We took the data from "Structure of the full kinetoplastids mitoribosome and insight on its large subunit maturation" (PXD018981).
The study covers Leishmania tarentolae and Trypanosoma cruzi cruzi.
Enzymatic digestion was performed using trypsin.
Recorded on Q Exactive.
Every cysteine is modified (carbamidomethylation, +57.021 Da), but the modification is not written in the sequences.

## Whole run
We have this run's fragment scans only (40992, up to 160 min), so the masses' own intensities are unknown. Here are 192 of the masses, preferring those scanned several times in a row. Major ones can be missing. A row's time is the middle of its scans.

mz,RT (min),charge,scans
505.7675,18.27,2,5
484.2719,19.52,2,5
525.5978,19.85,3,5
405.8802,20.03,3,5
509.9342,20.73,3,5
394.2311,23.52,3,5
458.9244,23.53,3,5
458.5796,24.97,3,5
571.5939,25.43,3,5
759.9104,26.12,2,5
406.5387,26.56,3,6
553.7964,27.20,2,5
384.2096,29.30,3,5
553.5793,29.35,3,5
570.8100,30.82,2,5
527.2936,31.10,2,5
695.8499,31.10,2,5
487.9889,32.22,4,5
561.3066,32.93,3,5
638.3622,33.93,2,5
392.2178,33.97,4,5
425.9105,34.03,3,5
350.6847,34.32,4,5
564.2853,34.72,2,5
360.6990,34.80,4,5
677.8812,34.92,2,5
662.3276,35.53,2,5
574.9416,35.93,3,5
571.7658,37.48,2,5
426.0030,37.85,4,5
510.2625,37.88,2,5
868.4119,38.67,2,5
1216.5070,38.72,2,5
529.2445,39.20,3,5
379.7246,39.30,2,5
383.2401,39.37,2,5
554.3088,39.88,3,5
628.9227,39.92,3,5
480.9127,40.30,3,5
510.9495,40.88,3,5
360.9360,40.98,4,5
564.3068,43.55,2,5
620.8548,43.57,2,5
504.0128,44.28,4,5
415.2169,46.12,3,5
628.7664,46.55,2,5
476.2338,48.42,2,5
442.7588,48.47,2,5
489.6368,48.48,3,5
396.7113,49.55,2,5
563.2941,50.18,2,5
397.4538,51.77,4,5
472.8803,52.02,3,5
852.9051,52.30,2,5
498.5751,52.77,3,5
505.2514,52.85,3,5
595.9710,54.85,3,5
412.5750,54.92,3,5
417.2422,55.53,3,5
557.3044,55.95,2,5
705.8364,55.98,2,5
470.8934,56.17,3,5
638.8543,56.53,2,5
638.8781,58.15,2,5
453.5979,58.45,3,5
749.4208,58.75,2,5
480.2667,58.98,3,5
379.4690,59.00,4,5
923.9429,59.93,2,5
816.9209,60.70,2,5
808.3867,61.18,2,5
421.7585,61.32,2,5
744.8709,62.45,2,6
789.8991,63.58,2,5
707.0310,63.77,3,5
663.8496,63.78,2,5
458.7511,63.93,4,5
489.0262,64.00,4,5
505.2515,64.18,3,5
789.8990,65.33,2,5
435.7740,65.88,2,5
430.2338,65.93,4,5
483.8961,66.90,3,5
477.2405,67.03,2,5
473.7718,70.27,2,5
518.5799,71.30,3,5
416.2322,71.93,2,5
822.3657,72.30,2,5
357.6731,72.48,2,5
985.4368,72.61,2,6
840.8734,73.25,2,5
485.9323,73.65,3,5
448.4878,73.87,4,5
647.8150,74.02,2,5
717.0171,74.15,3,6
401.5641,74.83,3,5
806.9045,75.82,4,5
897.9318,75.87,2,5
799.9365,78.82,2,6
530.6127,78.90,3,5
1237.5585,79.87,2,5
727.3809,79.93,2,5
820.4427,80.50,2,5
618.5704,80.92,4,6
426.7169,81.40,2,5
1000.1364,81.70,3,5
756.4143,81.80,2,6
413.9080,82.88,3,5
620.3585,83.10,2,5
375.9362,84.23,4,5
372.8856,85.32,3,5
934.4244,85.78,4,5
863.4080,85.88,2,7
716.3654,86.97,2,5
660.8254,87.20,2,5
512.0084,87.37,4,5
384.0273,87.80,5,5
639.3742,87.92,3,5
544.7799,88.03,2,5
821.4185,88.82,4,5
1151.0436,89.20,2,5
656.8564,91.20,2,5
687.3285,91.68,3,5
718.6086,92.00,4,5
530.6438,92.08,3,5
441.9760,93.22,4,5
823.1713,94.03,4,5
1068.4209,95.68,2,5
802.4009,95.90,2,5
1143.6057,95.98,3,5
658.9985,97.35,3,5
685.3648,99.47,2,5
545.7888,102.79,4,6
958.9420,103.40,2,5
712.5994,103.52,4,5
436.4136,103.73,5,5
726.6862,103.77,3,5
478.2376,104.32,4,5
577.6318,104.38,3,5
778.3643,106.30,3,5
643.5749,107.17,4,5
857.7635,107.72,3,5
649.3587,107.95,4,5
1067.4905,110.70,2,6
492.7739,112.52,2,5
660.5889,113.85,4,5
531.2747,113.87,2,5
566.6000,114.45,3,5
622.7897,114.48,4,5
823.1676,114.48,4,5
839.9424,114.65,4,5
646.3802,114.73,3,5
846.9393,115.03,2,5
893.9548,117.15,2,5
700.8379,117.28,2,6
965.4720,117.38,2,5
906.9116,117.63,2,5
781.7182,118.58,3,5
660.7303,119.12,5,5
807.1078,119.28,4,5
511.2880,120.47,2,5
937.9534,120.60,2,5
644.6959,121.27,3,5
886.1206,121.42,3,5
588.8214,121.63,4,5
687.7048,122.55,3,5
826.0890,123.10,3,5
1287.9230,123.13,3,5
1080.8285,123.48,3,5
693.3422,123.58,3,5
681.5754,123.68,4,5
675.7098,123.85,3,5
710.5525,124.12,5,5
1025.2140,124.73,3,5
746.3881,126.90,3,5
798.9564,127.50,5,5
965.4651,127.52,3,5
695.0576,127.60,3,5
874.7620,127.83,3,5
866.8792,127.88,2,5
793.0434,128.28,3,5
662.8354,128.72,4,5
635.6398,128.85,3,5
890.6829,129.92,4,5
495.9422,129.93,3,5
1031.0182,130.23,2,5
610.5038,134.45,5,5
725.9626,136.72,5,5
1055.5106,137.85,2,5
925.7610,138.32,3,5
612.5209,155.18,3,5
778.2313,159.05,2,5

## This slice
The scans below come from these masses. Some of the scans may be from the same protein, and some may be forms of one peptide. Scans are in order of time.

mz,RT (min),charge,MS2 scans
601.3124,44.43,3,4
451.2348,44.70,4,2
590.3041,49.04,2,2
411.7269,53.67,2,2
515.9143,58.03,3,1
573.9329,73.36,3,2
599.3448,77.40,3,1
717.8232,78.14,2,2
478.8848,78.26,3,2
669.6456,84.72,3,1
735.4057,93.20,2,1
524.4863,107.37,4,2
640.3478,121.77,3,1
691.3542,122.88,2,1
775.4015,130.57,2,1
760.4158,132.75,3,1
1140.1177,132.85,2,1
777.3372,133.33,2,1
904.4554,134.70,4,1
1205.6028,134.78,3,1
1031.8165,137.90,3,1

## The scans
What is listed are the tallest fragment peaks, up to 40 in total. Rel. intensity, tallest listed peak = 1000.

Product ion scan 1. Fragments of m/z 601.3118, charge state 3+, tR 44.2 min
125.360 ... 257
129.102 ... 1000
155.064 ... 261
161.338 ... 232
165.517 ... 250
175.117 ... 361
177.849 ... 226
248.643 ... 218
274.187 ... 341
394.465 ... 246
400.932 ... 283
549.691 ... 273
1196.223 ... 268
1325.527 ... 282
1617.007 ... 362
Annotation:
* 175.117 = y1+
* 274.187 = y2+
* 129.102 = b2++
Best hit: KKEVTAGQGHDFTEVR 60%; other 40%
Source protein: Translation elongation factor KOW-like domain-containing protein (LtaPh_2517300, A0A640KIG8), if the peptide is right

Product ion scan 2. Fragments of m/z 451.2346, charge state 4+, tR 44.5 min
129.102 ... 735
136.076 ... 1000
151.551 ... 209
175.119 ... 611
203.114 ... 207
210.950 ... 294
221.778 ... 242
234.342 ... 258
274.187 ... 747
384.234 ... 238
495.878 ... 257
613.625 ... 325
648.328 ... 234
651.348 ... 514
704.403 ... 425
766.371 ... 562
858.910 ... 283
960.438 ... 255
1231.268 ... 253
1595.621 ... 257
Annotation:
* 175.119 = y1+
* 274.187 = y2+
* 651.348 = y5+
* 766.371 = y6+
* 129.102 = b2++
Best hit: KKEVTAGQGHDFTEVR 90%
Source protein: Translation elongation factor KOW-like domain-containing protein (LtaPh_2517300, A0A640KIG8)

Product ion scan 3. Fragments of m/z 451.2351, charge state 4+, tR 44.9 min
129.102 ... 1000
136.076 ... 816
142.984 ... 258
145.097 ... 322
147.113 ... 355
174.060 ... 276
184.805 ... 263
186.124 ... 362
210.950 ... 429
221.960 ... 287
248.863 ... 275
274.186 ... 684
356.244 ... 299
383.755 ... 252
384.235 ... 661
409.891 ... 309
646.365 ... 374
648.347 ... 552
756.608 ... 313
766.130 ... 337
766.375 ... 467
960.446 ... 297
Same precursor as scan 2 and at about the same time. Recurring here: scan 2's b2++, y2+ and y6+.
Annotation:
* 274.186 = y2+
* 766.375 = y6+
* 960.446 = y8+
* 129.102 = b2++
Best hit: KKEVTAGQGHDFTEVR 90%
Source protein: Translation elongation factor KOW-like domain-containing protein (LtaPh_2517300, A0A640KIG8)

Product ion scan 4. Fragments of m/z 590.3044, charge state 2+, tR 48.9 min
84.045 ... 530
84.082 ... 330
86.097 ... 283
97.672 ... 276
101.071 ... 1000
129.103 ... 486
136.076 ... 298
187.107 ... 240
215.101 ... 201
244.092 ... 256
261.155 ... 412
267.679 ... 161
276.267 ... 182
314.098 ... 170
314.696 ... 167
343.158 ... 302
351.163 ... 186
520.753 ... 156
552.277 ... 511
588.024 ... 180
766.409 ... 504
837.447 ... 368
Annotation:
* 261.155 = y2+
* 552.277 = y4+
* 766.409 = y6+
* 837.447 = y7+
* 215.101 = b2+
* 343.158 = b3+
* 129.103 = y1-H2O+
* 187.107 = a2+
* 244.092 = int. DQ
* 84.045 = imm Q-NH3
* 84.082 = imm K-NH3
* 86.097 = imm L/I
* 101.071 = imm Q
* 136.076 = imm Y
Best hit: VDQATIYQNK 99%
Source protein: DUF4139 domain-containing protein (LtaPh_2922300, A0A640KLL7)

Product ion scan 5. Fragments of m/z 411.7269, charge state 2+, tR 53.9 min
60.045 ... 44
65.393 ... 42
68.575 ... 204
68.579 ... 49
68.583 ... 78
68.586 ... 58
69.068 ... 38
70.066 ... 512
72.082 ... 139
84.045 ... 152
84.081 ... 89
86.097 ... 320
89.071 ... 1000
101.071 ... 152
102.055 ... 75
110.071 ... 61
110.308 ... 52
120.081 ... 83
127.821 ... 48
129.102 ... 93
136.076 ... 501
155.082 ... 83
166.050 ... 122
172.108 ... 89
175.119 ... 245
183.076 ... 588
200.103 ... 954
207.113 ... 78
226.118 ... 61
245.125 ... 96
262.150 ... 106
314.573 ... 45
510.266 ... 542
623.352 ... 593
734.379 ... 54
Annotation:
* 175.119 = y1+
* 262.150 = y2+
* 510.266 = y4+
* 623.352 = y5+
* 200.103 = b2+
* 245.125 = y2-NH3+
* 734.379 = y6-NH3+
* 183.076 = b2-NH3+
* 172.108 = a2+
* 60.045 = imm S
* 84.045 = imm Q-NH3
* 86.097 = imm L/I
* 101.071 = imm Q
* 120.081 = imm F
Best hit: AQITFSR 98%
Source protein: Quinone oxidoreductase-like protein (LtaPh_2311500, A0A640KGB7)

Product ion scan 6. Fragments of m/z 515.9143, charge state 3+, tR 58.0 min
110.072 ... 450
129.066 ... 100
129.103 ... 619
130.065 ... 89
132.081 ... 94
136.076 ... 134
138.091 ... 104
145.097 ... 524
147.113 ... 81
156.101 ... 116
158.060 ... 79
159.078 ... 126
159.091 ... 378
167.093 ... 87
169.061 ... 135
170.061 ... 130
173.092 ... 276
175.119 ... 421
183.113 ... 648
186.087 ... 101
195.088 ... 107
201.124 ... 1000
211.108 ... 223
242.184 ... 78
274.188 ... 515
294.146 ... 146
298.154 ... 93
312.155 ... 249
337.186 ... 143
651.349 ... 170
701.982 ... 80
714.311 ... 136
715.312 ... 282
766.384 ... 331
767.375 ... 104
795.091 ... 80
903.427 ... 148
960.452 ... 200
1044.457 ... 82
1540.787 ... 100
Against scan 2, the neutral mass is about 256.19 Da lighter. Recurring here: scan 2's y1+, y2+, y5+ and y6+.
Annotation:
* 175.119 = y1+
* 274.188 = y2+
* 651.349 = y5+
* 766.384 = y6+
* 903.427 = y7+
* 960.452 = y8+
* 211.108 = b2-H2O+
* 312.155 = b3-H2O+
* 201.124 = a2+
* 129.066 = int. AG
* 145.097 = int. TA-CO
* 167.093 = int. GH-CO
* 173.092 = int. TA
* 186.087 = int. GQ
* 195.088 = int. GH
* 110.072 = imm H
Best hit: EVTAGQGHDFTEVR 90%
Source protein: Translation elongation factor KOW-like domain-containing protein (LtaPh_2517300, A0A640KIG8)

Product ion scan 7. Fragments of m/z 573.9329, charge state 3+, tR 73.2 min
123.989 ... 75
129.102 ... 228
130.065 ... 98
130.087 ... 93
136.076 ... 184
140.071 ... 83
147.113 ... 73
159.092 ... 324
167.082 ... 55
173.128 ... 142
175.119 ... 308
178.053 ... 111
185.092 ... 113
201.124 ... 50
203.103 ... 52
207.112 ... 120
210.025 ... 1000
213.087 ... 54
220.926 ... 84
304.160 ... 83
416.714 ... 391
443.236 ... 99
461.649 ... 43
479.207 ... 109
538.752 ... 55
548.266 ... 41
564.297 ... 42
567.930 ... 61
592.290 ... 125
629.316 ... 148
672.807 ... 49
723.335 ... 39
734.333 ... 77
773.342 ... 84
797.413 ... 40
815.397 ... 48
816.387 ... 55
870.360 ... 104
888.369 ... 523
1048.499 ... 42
Annotation:
* 175.119 = y1+
* 304.160 = y2+
* 416.714 = y5++
* 538.752 = y7++
* 773.342 = b6+
* 888.369 = b7+
* 443.236 = y3-NH3+
* 629.316 = y4-NH3+
* 815.397 = y5-NH3+
* 672.807 = y9-NH3++
* 213.087 = b2-H2O+
* 870.360 = b7-H2O+
* 203.103 = a2+
* 567.930 = parent-H2O+++
* 159.092 = imm W
Best hit: ETQREEDWWRER 90%
Source protein: Large ribosomal subunit protein mL43 (LtaPh_3120200, A0A640KQ43)

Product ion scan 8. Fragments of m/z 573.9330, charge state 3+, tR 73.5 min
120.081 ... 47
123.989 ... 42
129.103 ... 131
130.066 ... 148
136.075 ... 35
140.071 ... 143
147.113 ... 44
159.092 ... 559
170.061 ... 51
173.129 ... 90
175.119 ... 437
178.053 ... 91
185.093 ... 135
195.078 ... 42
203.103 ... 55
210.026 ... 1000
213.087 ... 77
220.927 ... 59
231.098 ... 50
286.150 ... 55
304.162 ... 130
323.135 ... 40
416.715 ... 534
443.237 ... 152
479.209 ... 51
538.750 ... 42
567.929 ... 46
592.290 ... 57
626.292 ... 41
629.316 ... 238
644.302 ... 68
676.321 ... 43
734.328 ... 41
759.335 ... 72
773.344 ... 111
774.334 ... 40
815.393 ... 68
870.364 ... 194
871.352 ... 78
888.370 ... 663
The same precursor as scan 7 and at about the same time. Recurring here: that scan's b6+, b7+, y1+, y2+, y5++ and y7++.
Annotation:
* 175.119 = y1+
* 304.162 = y2+
* 416.715 = y5++
* 538.750 = y7++
* 231.098 = b2+
* 644.302 = b5+
* 773.344 = b6+
* 888.370 = b7+
* 286.150 = y2-H2O+
* 443.237 = y3-NH3+
* 629.316 = y4-NH3+
* 815.393 = y5-NH3+
* 213.087 = b2-H2O+
* 626.292 = b5-H2O+
* 870.364 = b7-H2O+
* 871.352 = b7-NH3+
* 203.103 = a2+
* 567.929 = parent-H2O+++
* 159.092 = imm W
Best hit: ETQREEDWWRER 99%
Source protein: Large ribosomal subunit protein mL43 (LtaPh_3120200, A0A640KQ43)

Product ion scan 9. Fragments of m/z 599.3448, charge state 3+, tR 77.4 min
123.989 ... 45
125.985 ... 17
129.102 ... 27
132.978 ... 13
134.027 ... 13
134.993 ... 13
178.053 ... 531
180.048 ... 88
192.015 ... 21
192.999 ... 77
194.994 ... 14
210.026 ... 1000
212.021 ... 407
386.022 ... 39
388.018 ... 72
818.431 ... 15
Annotation: nothing assigned
Best hit: unassigned

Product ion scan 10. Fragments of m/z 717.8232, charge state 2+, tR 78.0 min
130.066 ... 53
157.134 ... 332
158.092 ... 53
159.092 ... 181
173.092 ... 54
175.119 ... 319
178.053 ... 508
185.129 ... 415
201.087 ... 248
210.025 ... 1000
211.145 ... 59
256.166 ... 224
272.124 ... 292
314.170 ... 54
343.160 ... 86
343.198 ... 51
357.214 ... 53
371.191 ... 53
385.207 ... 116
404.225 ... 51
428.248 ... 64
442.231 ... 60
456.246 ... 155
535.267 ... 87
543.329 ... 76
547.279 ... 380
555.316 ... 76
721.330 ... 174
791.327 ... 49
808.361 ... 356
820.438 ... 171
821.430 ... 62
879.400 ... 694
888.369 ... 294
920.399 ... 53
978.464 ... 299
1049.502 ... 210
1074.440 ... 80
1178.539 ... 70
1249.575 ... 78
Annotation:
* 175.119 = y1+
* 547.279 = y3+
* 920.399 = y6+
* 888.369 = b7+
* 1074.440 = b8+
* 158.092 = y1-NH3+
* 159.092 = imm W
Best hit: ETQREEDWWR 90%
Source protein: Large ribosomal subunit protein mL43 (LtaPh_3120200, A0A640KQ43)
Likely interfering peptide: ALAEAVASGEMTQR, charge 2, m/z 717.36; its peaks: b2+ 185.129, b3+ 256.166, b4+ 385.207, y3+ 404.225, b5+ 456.246, y4+ 535.267, b6+ 555.316, y6+ 721.330, y7+ 808.361, y8+ 879.400, y9+ 978.464, y10+ 1049.502

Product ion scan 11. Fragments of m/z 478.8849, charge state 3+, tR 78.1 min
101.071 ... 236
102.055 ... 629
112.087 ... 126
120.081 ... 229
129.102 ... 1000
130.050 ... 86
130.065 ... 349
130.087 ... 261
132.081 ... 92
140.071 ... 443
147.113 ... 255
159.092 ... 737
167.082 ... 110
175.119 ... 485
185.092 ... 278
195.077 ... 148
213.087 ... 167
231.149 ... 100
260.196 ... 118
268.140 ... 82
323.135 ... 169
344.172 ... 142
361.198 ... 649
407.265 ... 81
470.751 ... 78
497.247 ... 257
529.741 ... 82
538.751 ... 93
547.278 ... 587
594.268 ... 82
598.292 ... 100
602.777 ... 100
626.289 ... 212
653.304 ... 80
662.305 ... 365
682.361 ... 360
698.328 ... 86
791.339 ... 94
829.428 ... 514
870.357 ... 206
Annotation:
* 175.119 = y1+
* 361.198 = y2+
* 547.278 = y3+
* 662.305 = y4+
* 538.751 = y7++
* 602.777 = y8++
* 653.304 = y9++
* 344.172 = y2-NH3+
* 529.741 = y7-H2O++
* 594.268 = y8-NH3++
* 213.087 = b2-H2O+
* 497.247 = b4-H2O+
* 626.289 = b5-H2O+
* 870.357 = b7-H2O+
* 102.055 = a1+
* 101.071 = imm Q
* 112.087 = imm R-NH3
* 159.092 = imm W
Best hit: ETQREEDWWR 99%
Source protein: Large ribosomal subunit protein mL43 (LtaPh_3120200, A0A640KQ43)

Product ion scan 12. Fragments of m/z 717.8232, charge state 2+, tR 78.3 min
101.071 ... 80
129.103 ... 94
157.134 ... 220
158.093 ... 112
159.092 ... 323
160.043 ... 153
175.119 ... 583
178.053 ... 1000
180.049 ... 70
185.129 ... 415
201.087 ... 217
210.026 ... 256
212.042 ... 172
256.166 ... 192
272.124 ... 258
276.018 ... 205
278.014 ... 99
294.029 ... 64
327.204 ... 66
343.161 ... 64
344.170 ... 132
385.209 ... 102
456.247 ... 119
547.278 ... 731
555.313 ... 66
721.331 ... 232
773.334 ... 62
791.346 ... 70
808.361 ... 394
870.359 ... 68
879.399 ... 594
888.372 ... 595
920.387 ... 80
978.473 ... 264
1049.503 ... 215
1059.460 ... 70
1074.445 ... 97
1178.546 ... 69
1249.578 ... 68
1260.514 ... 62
Same precursor as scan 10 and at about the same time. The peaks in common include that scan's b7+, b8+, y1+, y3+ and y6+.
Annotation:
* 175.119 = y1+
* 547.278 = y3+
* 791.346 = y5+
* 920.387 = y6+
* 773.334 = b6+
* 888.372 = b7+
* 1074.445 = b8+
* 1260.514 = b9+
* 158.093 = y1-NH3+
* 344.170 = y2-NH3+
* 1059.460 = y7-NH3+
* 870.359 = b7-H2O+
* 101.071 = imm Q
* 159.092 = imm W
Best hit: ETQREEDWWR 99%
Source protein: Large ribosomal subunit protein mL43 (LtaPh_3120200, A0A640KQ43)
Likely interfering peptide: ALAEAVASGEMTQR, charge 2, m/z 717.36; its peaks: b2+ 185.129, b3+ 256.166, b4+ 385.209, b5+ 456.247, b6+ 555.313, y6+ 721.331, y7+ 808.361, y8+ 879.399, y10+ 1049.503, y11+ 1178.546, y12+ 1249.578

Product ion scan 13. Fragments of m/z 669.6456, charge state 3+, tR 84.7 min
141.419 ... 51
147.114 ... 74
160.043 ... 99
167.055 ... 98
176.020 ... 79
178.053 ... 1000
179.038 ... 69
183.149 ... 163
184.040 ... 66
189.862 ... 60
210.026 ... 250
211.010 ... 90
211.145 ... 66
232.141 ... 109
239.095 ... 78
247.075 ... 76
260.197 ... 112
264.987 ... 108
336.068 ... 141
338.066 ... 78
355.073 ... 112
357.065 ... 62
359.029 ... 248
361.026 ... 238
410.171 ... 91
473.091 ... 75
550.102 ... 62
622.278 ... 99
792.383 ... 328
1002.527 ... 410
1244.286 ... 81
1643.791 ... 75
Annotation: nothing assigned
Best hit: unknown

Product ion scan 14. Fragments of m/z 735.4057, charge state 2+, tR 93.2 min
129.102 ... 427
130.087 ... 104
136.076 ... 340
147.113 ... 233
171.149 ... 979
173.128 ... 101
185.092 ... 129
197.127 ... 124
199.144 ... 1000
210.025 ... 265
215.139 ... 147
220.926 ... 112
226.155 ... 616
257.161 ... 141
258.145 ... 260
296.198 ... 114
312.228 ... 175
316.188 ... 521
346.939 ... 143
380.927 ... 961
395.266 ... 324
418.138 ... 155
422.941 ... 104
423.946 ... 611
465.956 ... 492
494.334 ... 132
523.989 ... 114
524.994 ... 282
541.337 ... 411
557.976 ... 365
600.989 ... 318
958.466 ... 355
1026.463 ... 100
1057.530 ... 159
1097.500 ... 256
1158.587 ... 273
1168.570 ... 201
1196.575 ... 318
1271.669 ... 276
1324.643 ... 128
Annotation:
* 316.188 = y3+
* 541.337 = y5+
* 958.466 = y8+
* 1057.530 = y9+
* 1158.587 = y10+
* 1271.669 = y11+
* 199.144 = b2+
* 312.228 = b3+
* 395.266 = b4-H2O+
* 494.334 = b5-H2O+
* 171.149 = a2+
* 418.138 = int. CEQ
Best hit: VVLTVCEQPKPSI 99%
Source protein: Quinone oxidoreductase-like protein (LtaPh_2311500, A0A640KGB7)

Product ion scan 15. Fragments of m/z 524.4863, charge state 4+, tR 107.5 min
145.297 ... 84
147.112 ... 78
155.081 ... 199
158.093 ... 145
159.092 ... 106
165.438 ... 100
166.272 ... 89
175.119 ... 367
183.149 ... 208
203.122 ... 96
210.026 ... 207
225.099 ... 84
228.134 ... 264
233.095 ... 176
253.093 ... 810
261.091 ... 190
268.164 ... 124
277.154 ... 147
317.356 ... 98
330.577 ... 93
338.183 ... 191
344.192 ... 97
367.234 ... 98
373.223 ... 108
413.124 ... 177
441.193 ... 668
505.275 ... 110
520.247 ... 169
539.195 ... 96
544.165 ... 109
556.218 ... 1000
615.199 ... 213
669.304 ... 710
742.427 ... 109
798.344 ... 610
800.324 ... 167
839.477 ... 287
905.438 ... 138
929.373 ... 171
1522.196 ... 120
Annotation: nothing assigned
Best hit: not identified

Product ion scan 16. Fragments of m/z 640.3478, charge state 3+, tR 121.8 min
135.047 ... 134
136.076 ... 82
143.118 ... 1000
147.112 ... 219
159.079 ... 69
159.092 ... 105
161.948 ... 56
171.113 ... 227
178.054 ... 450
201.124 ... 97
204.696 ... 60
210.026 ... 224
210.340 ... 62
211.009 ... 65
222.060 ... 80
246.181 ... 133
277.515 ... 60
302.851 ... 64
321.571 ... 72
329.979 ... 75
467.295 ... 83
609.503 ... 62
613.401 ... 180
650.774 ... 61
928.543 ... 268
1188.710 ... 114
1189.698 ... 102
Annotation:
* 147.112 = y1+
* 246.181 = y2+
* 613.401 = y6+
* 928.543 = y9+
* 171.113 = b2+
* 143.118 = a2+
* 201.124 = int. IS
* 467.295 = int. PKAAV
Best hit: GLGGVDTMFISEVPKAAVK 90%
Source protein: Quinone oxidoreductase-like protein (LtaPh_2311500, A0A640KGB7)

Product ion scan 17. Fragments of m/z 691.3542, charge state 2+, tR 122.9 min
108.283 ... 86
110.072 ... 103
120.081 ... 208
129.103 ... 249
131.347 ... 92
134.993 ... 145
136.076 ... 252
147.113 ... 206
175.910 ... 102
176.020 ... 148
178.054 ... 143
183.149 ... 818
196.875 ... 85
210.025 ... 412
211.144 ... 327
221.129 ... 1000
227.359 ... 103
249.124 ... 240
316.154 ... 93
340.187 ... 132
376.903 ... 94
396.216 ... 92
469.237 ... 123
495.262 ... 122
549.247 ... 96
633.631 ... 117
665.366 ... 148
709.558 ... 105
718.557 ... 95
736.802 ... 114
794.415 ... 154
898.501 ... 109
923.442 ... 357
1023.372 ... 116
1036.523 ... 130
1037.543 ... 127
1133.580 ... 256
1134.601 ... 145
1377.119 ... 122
Annotation:
* 147.113 = y1+
* 495.262 = y4+
* 665.366 = y6+
* 794.415 = y7+
* 923.442 = y8+
* 1036.523 = y9+
* 1133.580 = y10+
* 249.124 = b2+
* 129.103 = y1-H2O+
* 221.129 = a2+
* 183.149 = int. PL-CO
* 211.144 = int. PL
* 340.187 = int. PLE
* 120.081 = imm F
* 136.076 = imm Y
Best hit: TFPLEEVANAYK 99%
Source protein: Quinone oxidoreductase-like protein (LtaPh_2311500, A0A640KGB7)

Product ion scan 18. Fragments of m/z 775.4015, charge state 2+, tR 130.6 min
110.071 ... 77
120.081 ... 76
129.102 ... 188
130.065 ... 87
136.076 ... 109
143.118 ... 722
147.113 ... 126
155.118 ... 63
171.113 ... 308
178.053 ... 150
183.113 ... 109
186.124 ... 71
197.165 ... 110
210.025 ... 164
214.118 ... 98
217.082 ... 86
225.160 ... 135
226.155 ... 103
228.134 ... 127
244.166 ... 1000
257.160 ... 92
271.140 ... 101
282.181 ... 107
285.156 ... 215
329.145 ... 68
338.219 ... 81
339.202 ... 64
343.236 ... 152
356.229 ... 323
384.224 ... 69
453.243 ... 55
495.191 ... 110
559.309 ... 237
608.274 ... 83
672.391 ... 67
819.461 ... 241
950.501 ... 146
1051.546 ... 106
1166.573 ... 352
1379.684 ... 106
Against scan 16, this peptide measures about 369.23 Da lighter. The peaks in common include that scan's b2+ and y1+. Moved by the same mass: that scan's y6+ to 244.166 (y2+ here), y9+ to 559.309 (y5+ here).
Annotation:
* 147.113 = y1+
* 244.166 = y2+
* 343.236 = y3+
* 559.309 = y5+
* 672.391 = y6+
* 819.461 = y7+
* 950.501 = y8+
* 1051.546 = y9+
* 1166.573 = y10+
* 1379.684 = y13+
* 171.113 = b2+
* 228.134 = b3+
* 285.156 = b4+
* 384.224 = b5+
* 129.102 = y1-H2O+
* 226.155 = y2-H2O+
* 143.118 = a2+
* 257.160 = a4+
* 356.229 = a5+
* 214.118 = int. GGV
* 217.082 = int. DT
* 329.145 = int. GGVD
* 495.191 = int. DTMF
* 120.081 = imm F
Best hit: GLGGVDTMFISEVPK 99%
Source protein: Quinone oxidoreductase-like protein (LtaPh_2311500, A0A640KGB7)

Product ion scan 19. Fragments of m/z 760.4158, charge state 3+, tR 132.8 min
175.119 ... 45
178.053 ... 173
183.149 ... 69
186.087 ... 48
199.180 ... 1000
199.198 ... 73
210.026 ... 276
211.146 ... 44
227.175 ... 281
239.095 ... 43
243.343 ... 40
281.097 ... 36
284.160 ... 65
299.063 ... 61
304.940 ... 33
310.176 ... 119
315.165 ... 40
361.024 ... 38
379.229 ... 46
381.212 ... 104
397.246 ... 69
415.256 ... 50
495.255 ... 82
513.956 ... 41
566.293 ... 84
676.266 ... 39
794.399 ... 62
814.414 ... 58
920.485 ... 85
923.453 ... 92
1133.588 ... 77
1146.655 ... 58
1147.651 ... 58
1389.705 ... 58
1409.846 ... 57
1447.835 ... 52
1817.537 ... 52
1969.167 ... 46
Relative to scan 17, this peptide measures about 897.53 Da heavier. The peaks in common include scan 17's y4+, y7+, y8+ and y10+. Shifted by that mass: scan 17's b2+ to 1146.655 (b10+ here).
Annotation:
* 310.176 = y2+
* 381.212 = y3+
* 495.255 = y4+
* 566.293 = y5+
* 794.399 = y7+
* 923.453 = y8+
* 1133.588 = y10+
* 227.175 = b2+
* 415.256 = b4+
* 1146.655 = b10+
* 397.246 = b4-H2O+
* 199.180 = a2+
* 183.149 = int. PL-CO
* 186.087 = int. AN
* 211.146 = int. PL
* 1147.651 = b10+ M+1
Best hit: IISTIVDRTFPLEEVANAYK 90%
Source protein: Quinone oxidoreductase-like protein (LtaPh_2311500, A0A640KGB7)

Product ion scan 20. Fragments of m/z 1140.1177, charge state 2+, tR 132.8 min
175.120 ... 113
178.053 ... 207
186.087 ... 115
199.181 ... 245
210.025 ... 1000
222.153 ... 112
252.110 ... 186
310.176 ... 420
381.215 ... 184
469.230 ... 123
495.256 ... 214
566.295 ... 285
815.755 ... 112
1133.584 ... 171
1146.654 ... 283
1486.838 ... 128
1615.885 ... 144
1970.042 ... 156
Same neutral mass as scan 19, at another charge and at about the same time. Shared peaks include scan 19's b10+, y2+, y3+, y4+, y5+ and y10+.
Annotation:
* 310.176 = y2+
* 381.215 = y3+
* 495.256 = y4+
* 566.295 = y5+
* 1133.584 = y10+
* 1146.654 = b10+
* 1970.042 = b18+
* 199.181 = a2+
* 186.087 = int. AN
* 469.230 = int. PLEE
Best hit: IISTIVDRTFPLEEVANAYK 90%
Source protein: Quinone oxidoreductase-like protein (LtaPh_2311500, A0A640KGB7)

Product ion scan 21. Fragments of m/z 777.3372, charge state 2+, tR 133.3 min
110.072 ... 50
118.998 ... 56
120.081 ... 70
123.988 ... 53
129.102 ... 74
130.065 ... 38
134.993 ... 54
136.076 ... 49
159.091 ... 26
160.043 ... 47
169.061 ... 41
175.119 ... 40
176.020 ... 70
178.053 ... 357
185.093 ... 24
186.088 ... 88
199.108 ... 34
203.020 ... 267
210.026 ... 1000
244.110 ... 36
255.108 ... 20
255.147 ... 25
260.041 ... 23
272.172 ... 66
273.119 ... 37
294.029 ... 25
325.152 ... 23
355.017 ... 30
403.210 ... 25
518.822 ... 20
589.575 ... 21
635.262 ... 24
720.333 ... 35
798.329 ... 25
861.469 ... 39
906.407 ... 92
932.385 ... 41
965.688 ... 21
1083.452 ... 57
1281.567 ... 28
Annotation: nothing assigned
Best hit: no confident match

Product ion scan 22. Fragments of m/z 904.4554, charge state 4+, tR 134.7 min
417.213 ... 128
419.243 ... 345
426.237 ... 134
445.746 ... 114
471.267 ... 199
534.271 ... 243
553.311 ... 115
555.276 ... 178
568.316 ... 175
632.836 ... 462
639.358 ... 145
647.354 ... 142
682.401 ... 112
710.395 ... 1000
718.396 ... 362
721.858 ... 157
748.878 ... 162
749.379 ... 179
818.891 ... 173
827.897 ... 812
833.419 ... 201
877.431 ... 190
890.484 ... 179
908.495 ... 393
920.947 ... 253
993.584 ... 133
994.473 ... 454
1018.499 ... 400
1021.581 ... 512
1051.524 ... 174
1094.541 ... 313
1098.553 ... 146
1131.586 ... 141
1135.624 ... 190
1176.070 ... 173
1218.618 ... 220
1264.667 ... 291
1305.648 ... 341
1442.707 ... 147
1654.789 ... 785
Annotation:
* 419.243 = y3+
* 534.271 = y4+
* 647.354 = y5+
* 718.396 = y6+
* 833.419 = y7+
* 417.213 = y7++
* 1018.499 = y9+
* 1131.586 = y10+
* 1218.618 = y11+
* 1305.648 = y12+
* 1442.707 = y13+
* 721.858 = y13++
* 1654.789 = y15+
* 827.897 = y15++
* 877.431 = y16++
* 920.947 = y17++
* 994.473 = y18++
* 1094.541 = y20++
* 1176.070 = y21++
* 471.267 = b5+
* 568.316 = b6+
* 639.358 = b7+
* 710.395 = b8+
* 908.495 = b10+
* 1021.581 = b11+
* 1135.624 = b12+
* 1264.667 = b13+
* 632.836 = b13++
* 818.891 = y15-H2O++
* 890.484 = b10-H2O+
* 445.746 = b10-H2O++
* 748.878 = b15-H2O++
* 682.401 = a8+
* 993.584 = a11+
* 426.237 = int. PTLN
* 555.276 = int. PTLNE
* 749.379 = b15-H2O++ M+1
Best hit: TGVGRPAAPTLNEYSLFSVPDHSSLGQDAIDMLR 99%
Source protein: Large ribosomal subunit protein mL43 (LtaPh_3120200, A0A640KQ43)

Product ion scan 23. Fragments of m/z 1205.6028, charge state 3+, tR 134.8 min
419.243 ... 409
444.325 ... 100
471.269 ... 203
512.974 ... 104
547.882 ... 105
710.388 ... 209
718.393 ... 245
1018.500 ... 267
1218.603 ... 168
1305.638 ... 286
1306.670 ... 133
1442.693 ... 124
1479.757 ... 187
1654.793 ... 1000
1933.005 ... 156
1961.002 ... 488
The same neutral mass as scan 22, in a different charge state and at about the same time. Shared peaks include that scan's b8+, y3+, y6+, y9+, y11+, y12+, y13+ and y15+.
Annotation:
* 419.243 = y3+
* 718.393 = y6+
* 1018.500 = y9+
* 1218.603 = y11+
* 1305.638 = y12+
* 1442.693 = y13+
* 1654.793 = y15+
* 471.269 = b5+
* 710.388 = b8+
* 1961.002 = b19+
* 1933.005 = a19+
Best hit: TGVGRPAAPTLNEYSLFSVPDHSSLGQDAIDMLR 90%
Source protein: Large ribosomal subunit protein mL43 (LtaPh_3120200, A0A640KQ43)

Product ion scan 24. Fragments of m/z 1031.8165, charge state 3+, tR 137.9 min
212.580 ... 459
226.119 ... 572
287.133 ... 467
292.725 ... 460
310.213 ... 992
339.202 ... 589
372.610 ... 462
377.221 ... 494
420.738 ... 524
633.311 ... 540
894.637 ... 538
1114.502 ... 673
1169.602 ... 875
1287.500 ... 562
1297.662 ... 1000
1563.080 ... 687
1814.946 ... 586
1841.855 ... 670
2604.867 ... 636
Annotation:
* 377.221 = y3+
* 1169.602 = y10+
* 1297.662 = y12+
* 226.119 = b3+
* 339.202 = b4+
* 633.311 = b6+
Best hit: GAPLMYSAALYDPEMWGAHLDALENTTR 60%; other 40%
Source protein: DUF4139 domain-containing protein (LtaPh_2922300, A0A640KLL7), if the peptide is right

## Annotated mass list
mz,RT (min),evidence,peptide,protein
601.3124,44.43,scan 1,KKEVTAGQGHDFTEVR (uncertain),"Translation elongation factor KOW-like domain-containing protein (A0A640KIG8), if the peptide is right"
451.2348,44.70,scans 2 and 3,KKEVTAGQGHDFTEVR,Translation elongation factor KOW-like domain-containing protein (A0A640KIG8)
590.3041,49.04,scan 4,VDQATIYQNK,DUF4139 domain-containing protein (A0A640KLL7)
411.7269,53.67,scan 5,AQITFSR,Quinone oxidoreductase-like protein (A0A640KGB7)
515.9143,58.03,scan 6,EVTAGQGHDFTEVR,Translation elongation factor KOW-like domain-containing protein (A0A640KIG8)
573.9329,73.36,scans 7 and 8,ETQREEDWWRER,Large ribosomal subunit protein mL43 (A0A640KQ43)
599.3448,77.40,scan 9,unknown,-
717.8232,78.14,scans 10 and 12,ETQREEDWWR,Large ribosomal subunit protein mL43 (A0A640KQ43)
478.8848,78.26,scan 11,ETQREEDWWR,Large ribosomal subunit protein mL43 (A0A640KQ43)
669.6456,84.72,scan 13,unknown,-
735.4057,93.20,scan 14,VVLTVCEQPKPSI,Quinone oxidoreductase-like protein (A0A640KGB7)
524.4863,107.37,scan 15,unknown,-
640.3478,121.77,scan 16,GLGGVDTMFISEVPKAAVK,Quinone oxidoreductase-like protein (A0A640KGB7)
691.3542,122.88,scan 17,TFPLEEVANAYK,Quinone oxidoreductase-like protein (A0A640KGB7)
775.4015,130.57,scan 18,GLGGVDTMFISEVPK,Quinone oxidoreductase-like protein (A0A640KGB7)
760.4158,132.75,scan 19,IISTIVDRTFPLEEVANAYK,Quinone oxidoreductase-like protein (A0A640KGB7)
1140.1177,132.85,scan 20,IISTIVDRTFPLEEVANAYK,Quinone oxidoreductase-like protein (A0A640KGB7)
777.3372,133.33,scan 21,unknown,-
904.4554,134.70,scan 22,TGVGRPAAPTLNEYSLFSVPDHSSLGQDAIDMLR,Large ribosomal subunit protein mL43 (A0A640KQ43)
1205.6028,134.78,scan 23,TGVGRPAAPTLNEYSLFSVPDHSSLGQDAIDMLR,Large ribosomal subunit protein mL43 (A0A640KQ43)
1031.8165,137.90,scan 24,GAPLMYSAALYDPEMWGAHLDALENTTR (uncertain),"DUF4139 domain-containing protein (A0A640KLL7), if the peptide is right"

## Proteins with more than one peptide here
- Scans 2, 3 and 6: 2 peptides of Translation elongation factor KOW-like domain-containing protein (LtaPh_2517300, A0A640KIG8). These scans cover residues 89-104 of its 238 residues. Scan 1 may belong here too.
- Scans 5, 14, 16, 17, 18, 19 and 20: 6 peptides of Quinone oxidoreductase-like protein (LtaPh_2311500, A0A640KGB7). These scans cover residues 9-27, 264-270, 298-317 and 328-340 of its 340 residues.
- Scans 7, 8, 10, 11, 12, 22 and 23: 3 peptides of Large ribosomal subunit protein mL43 (LtaPh_3120200, A0A640KQ43). These scans cover residues 207-240 and 243-254 of its 262 residues.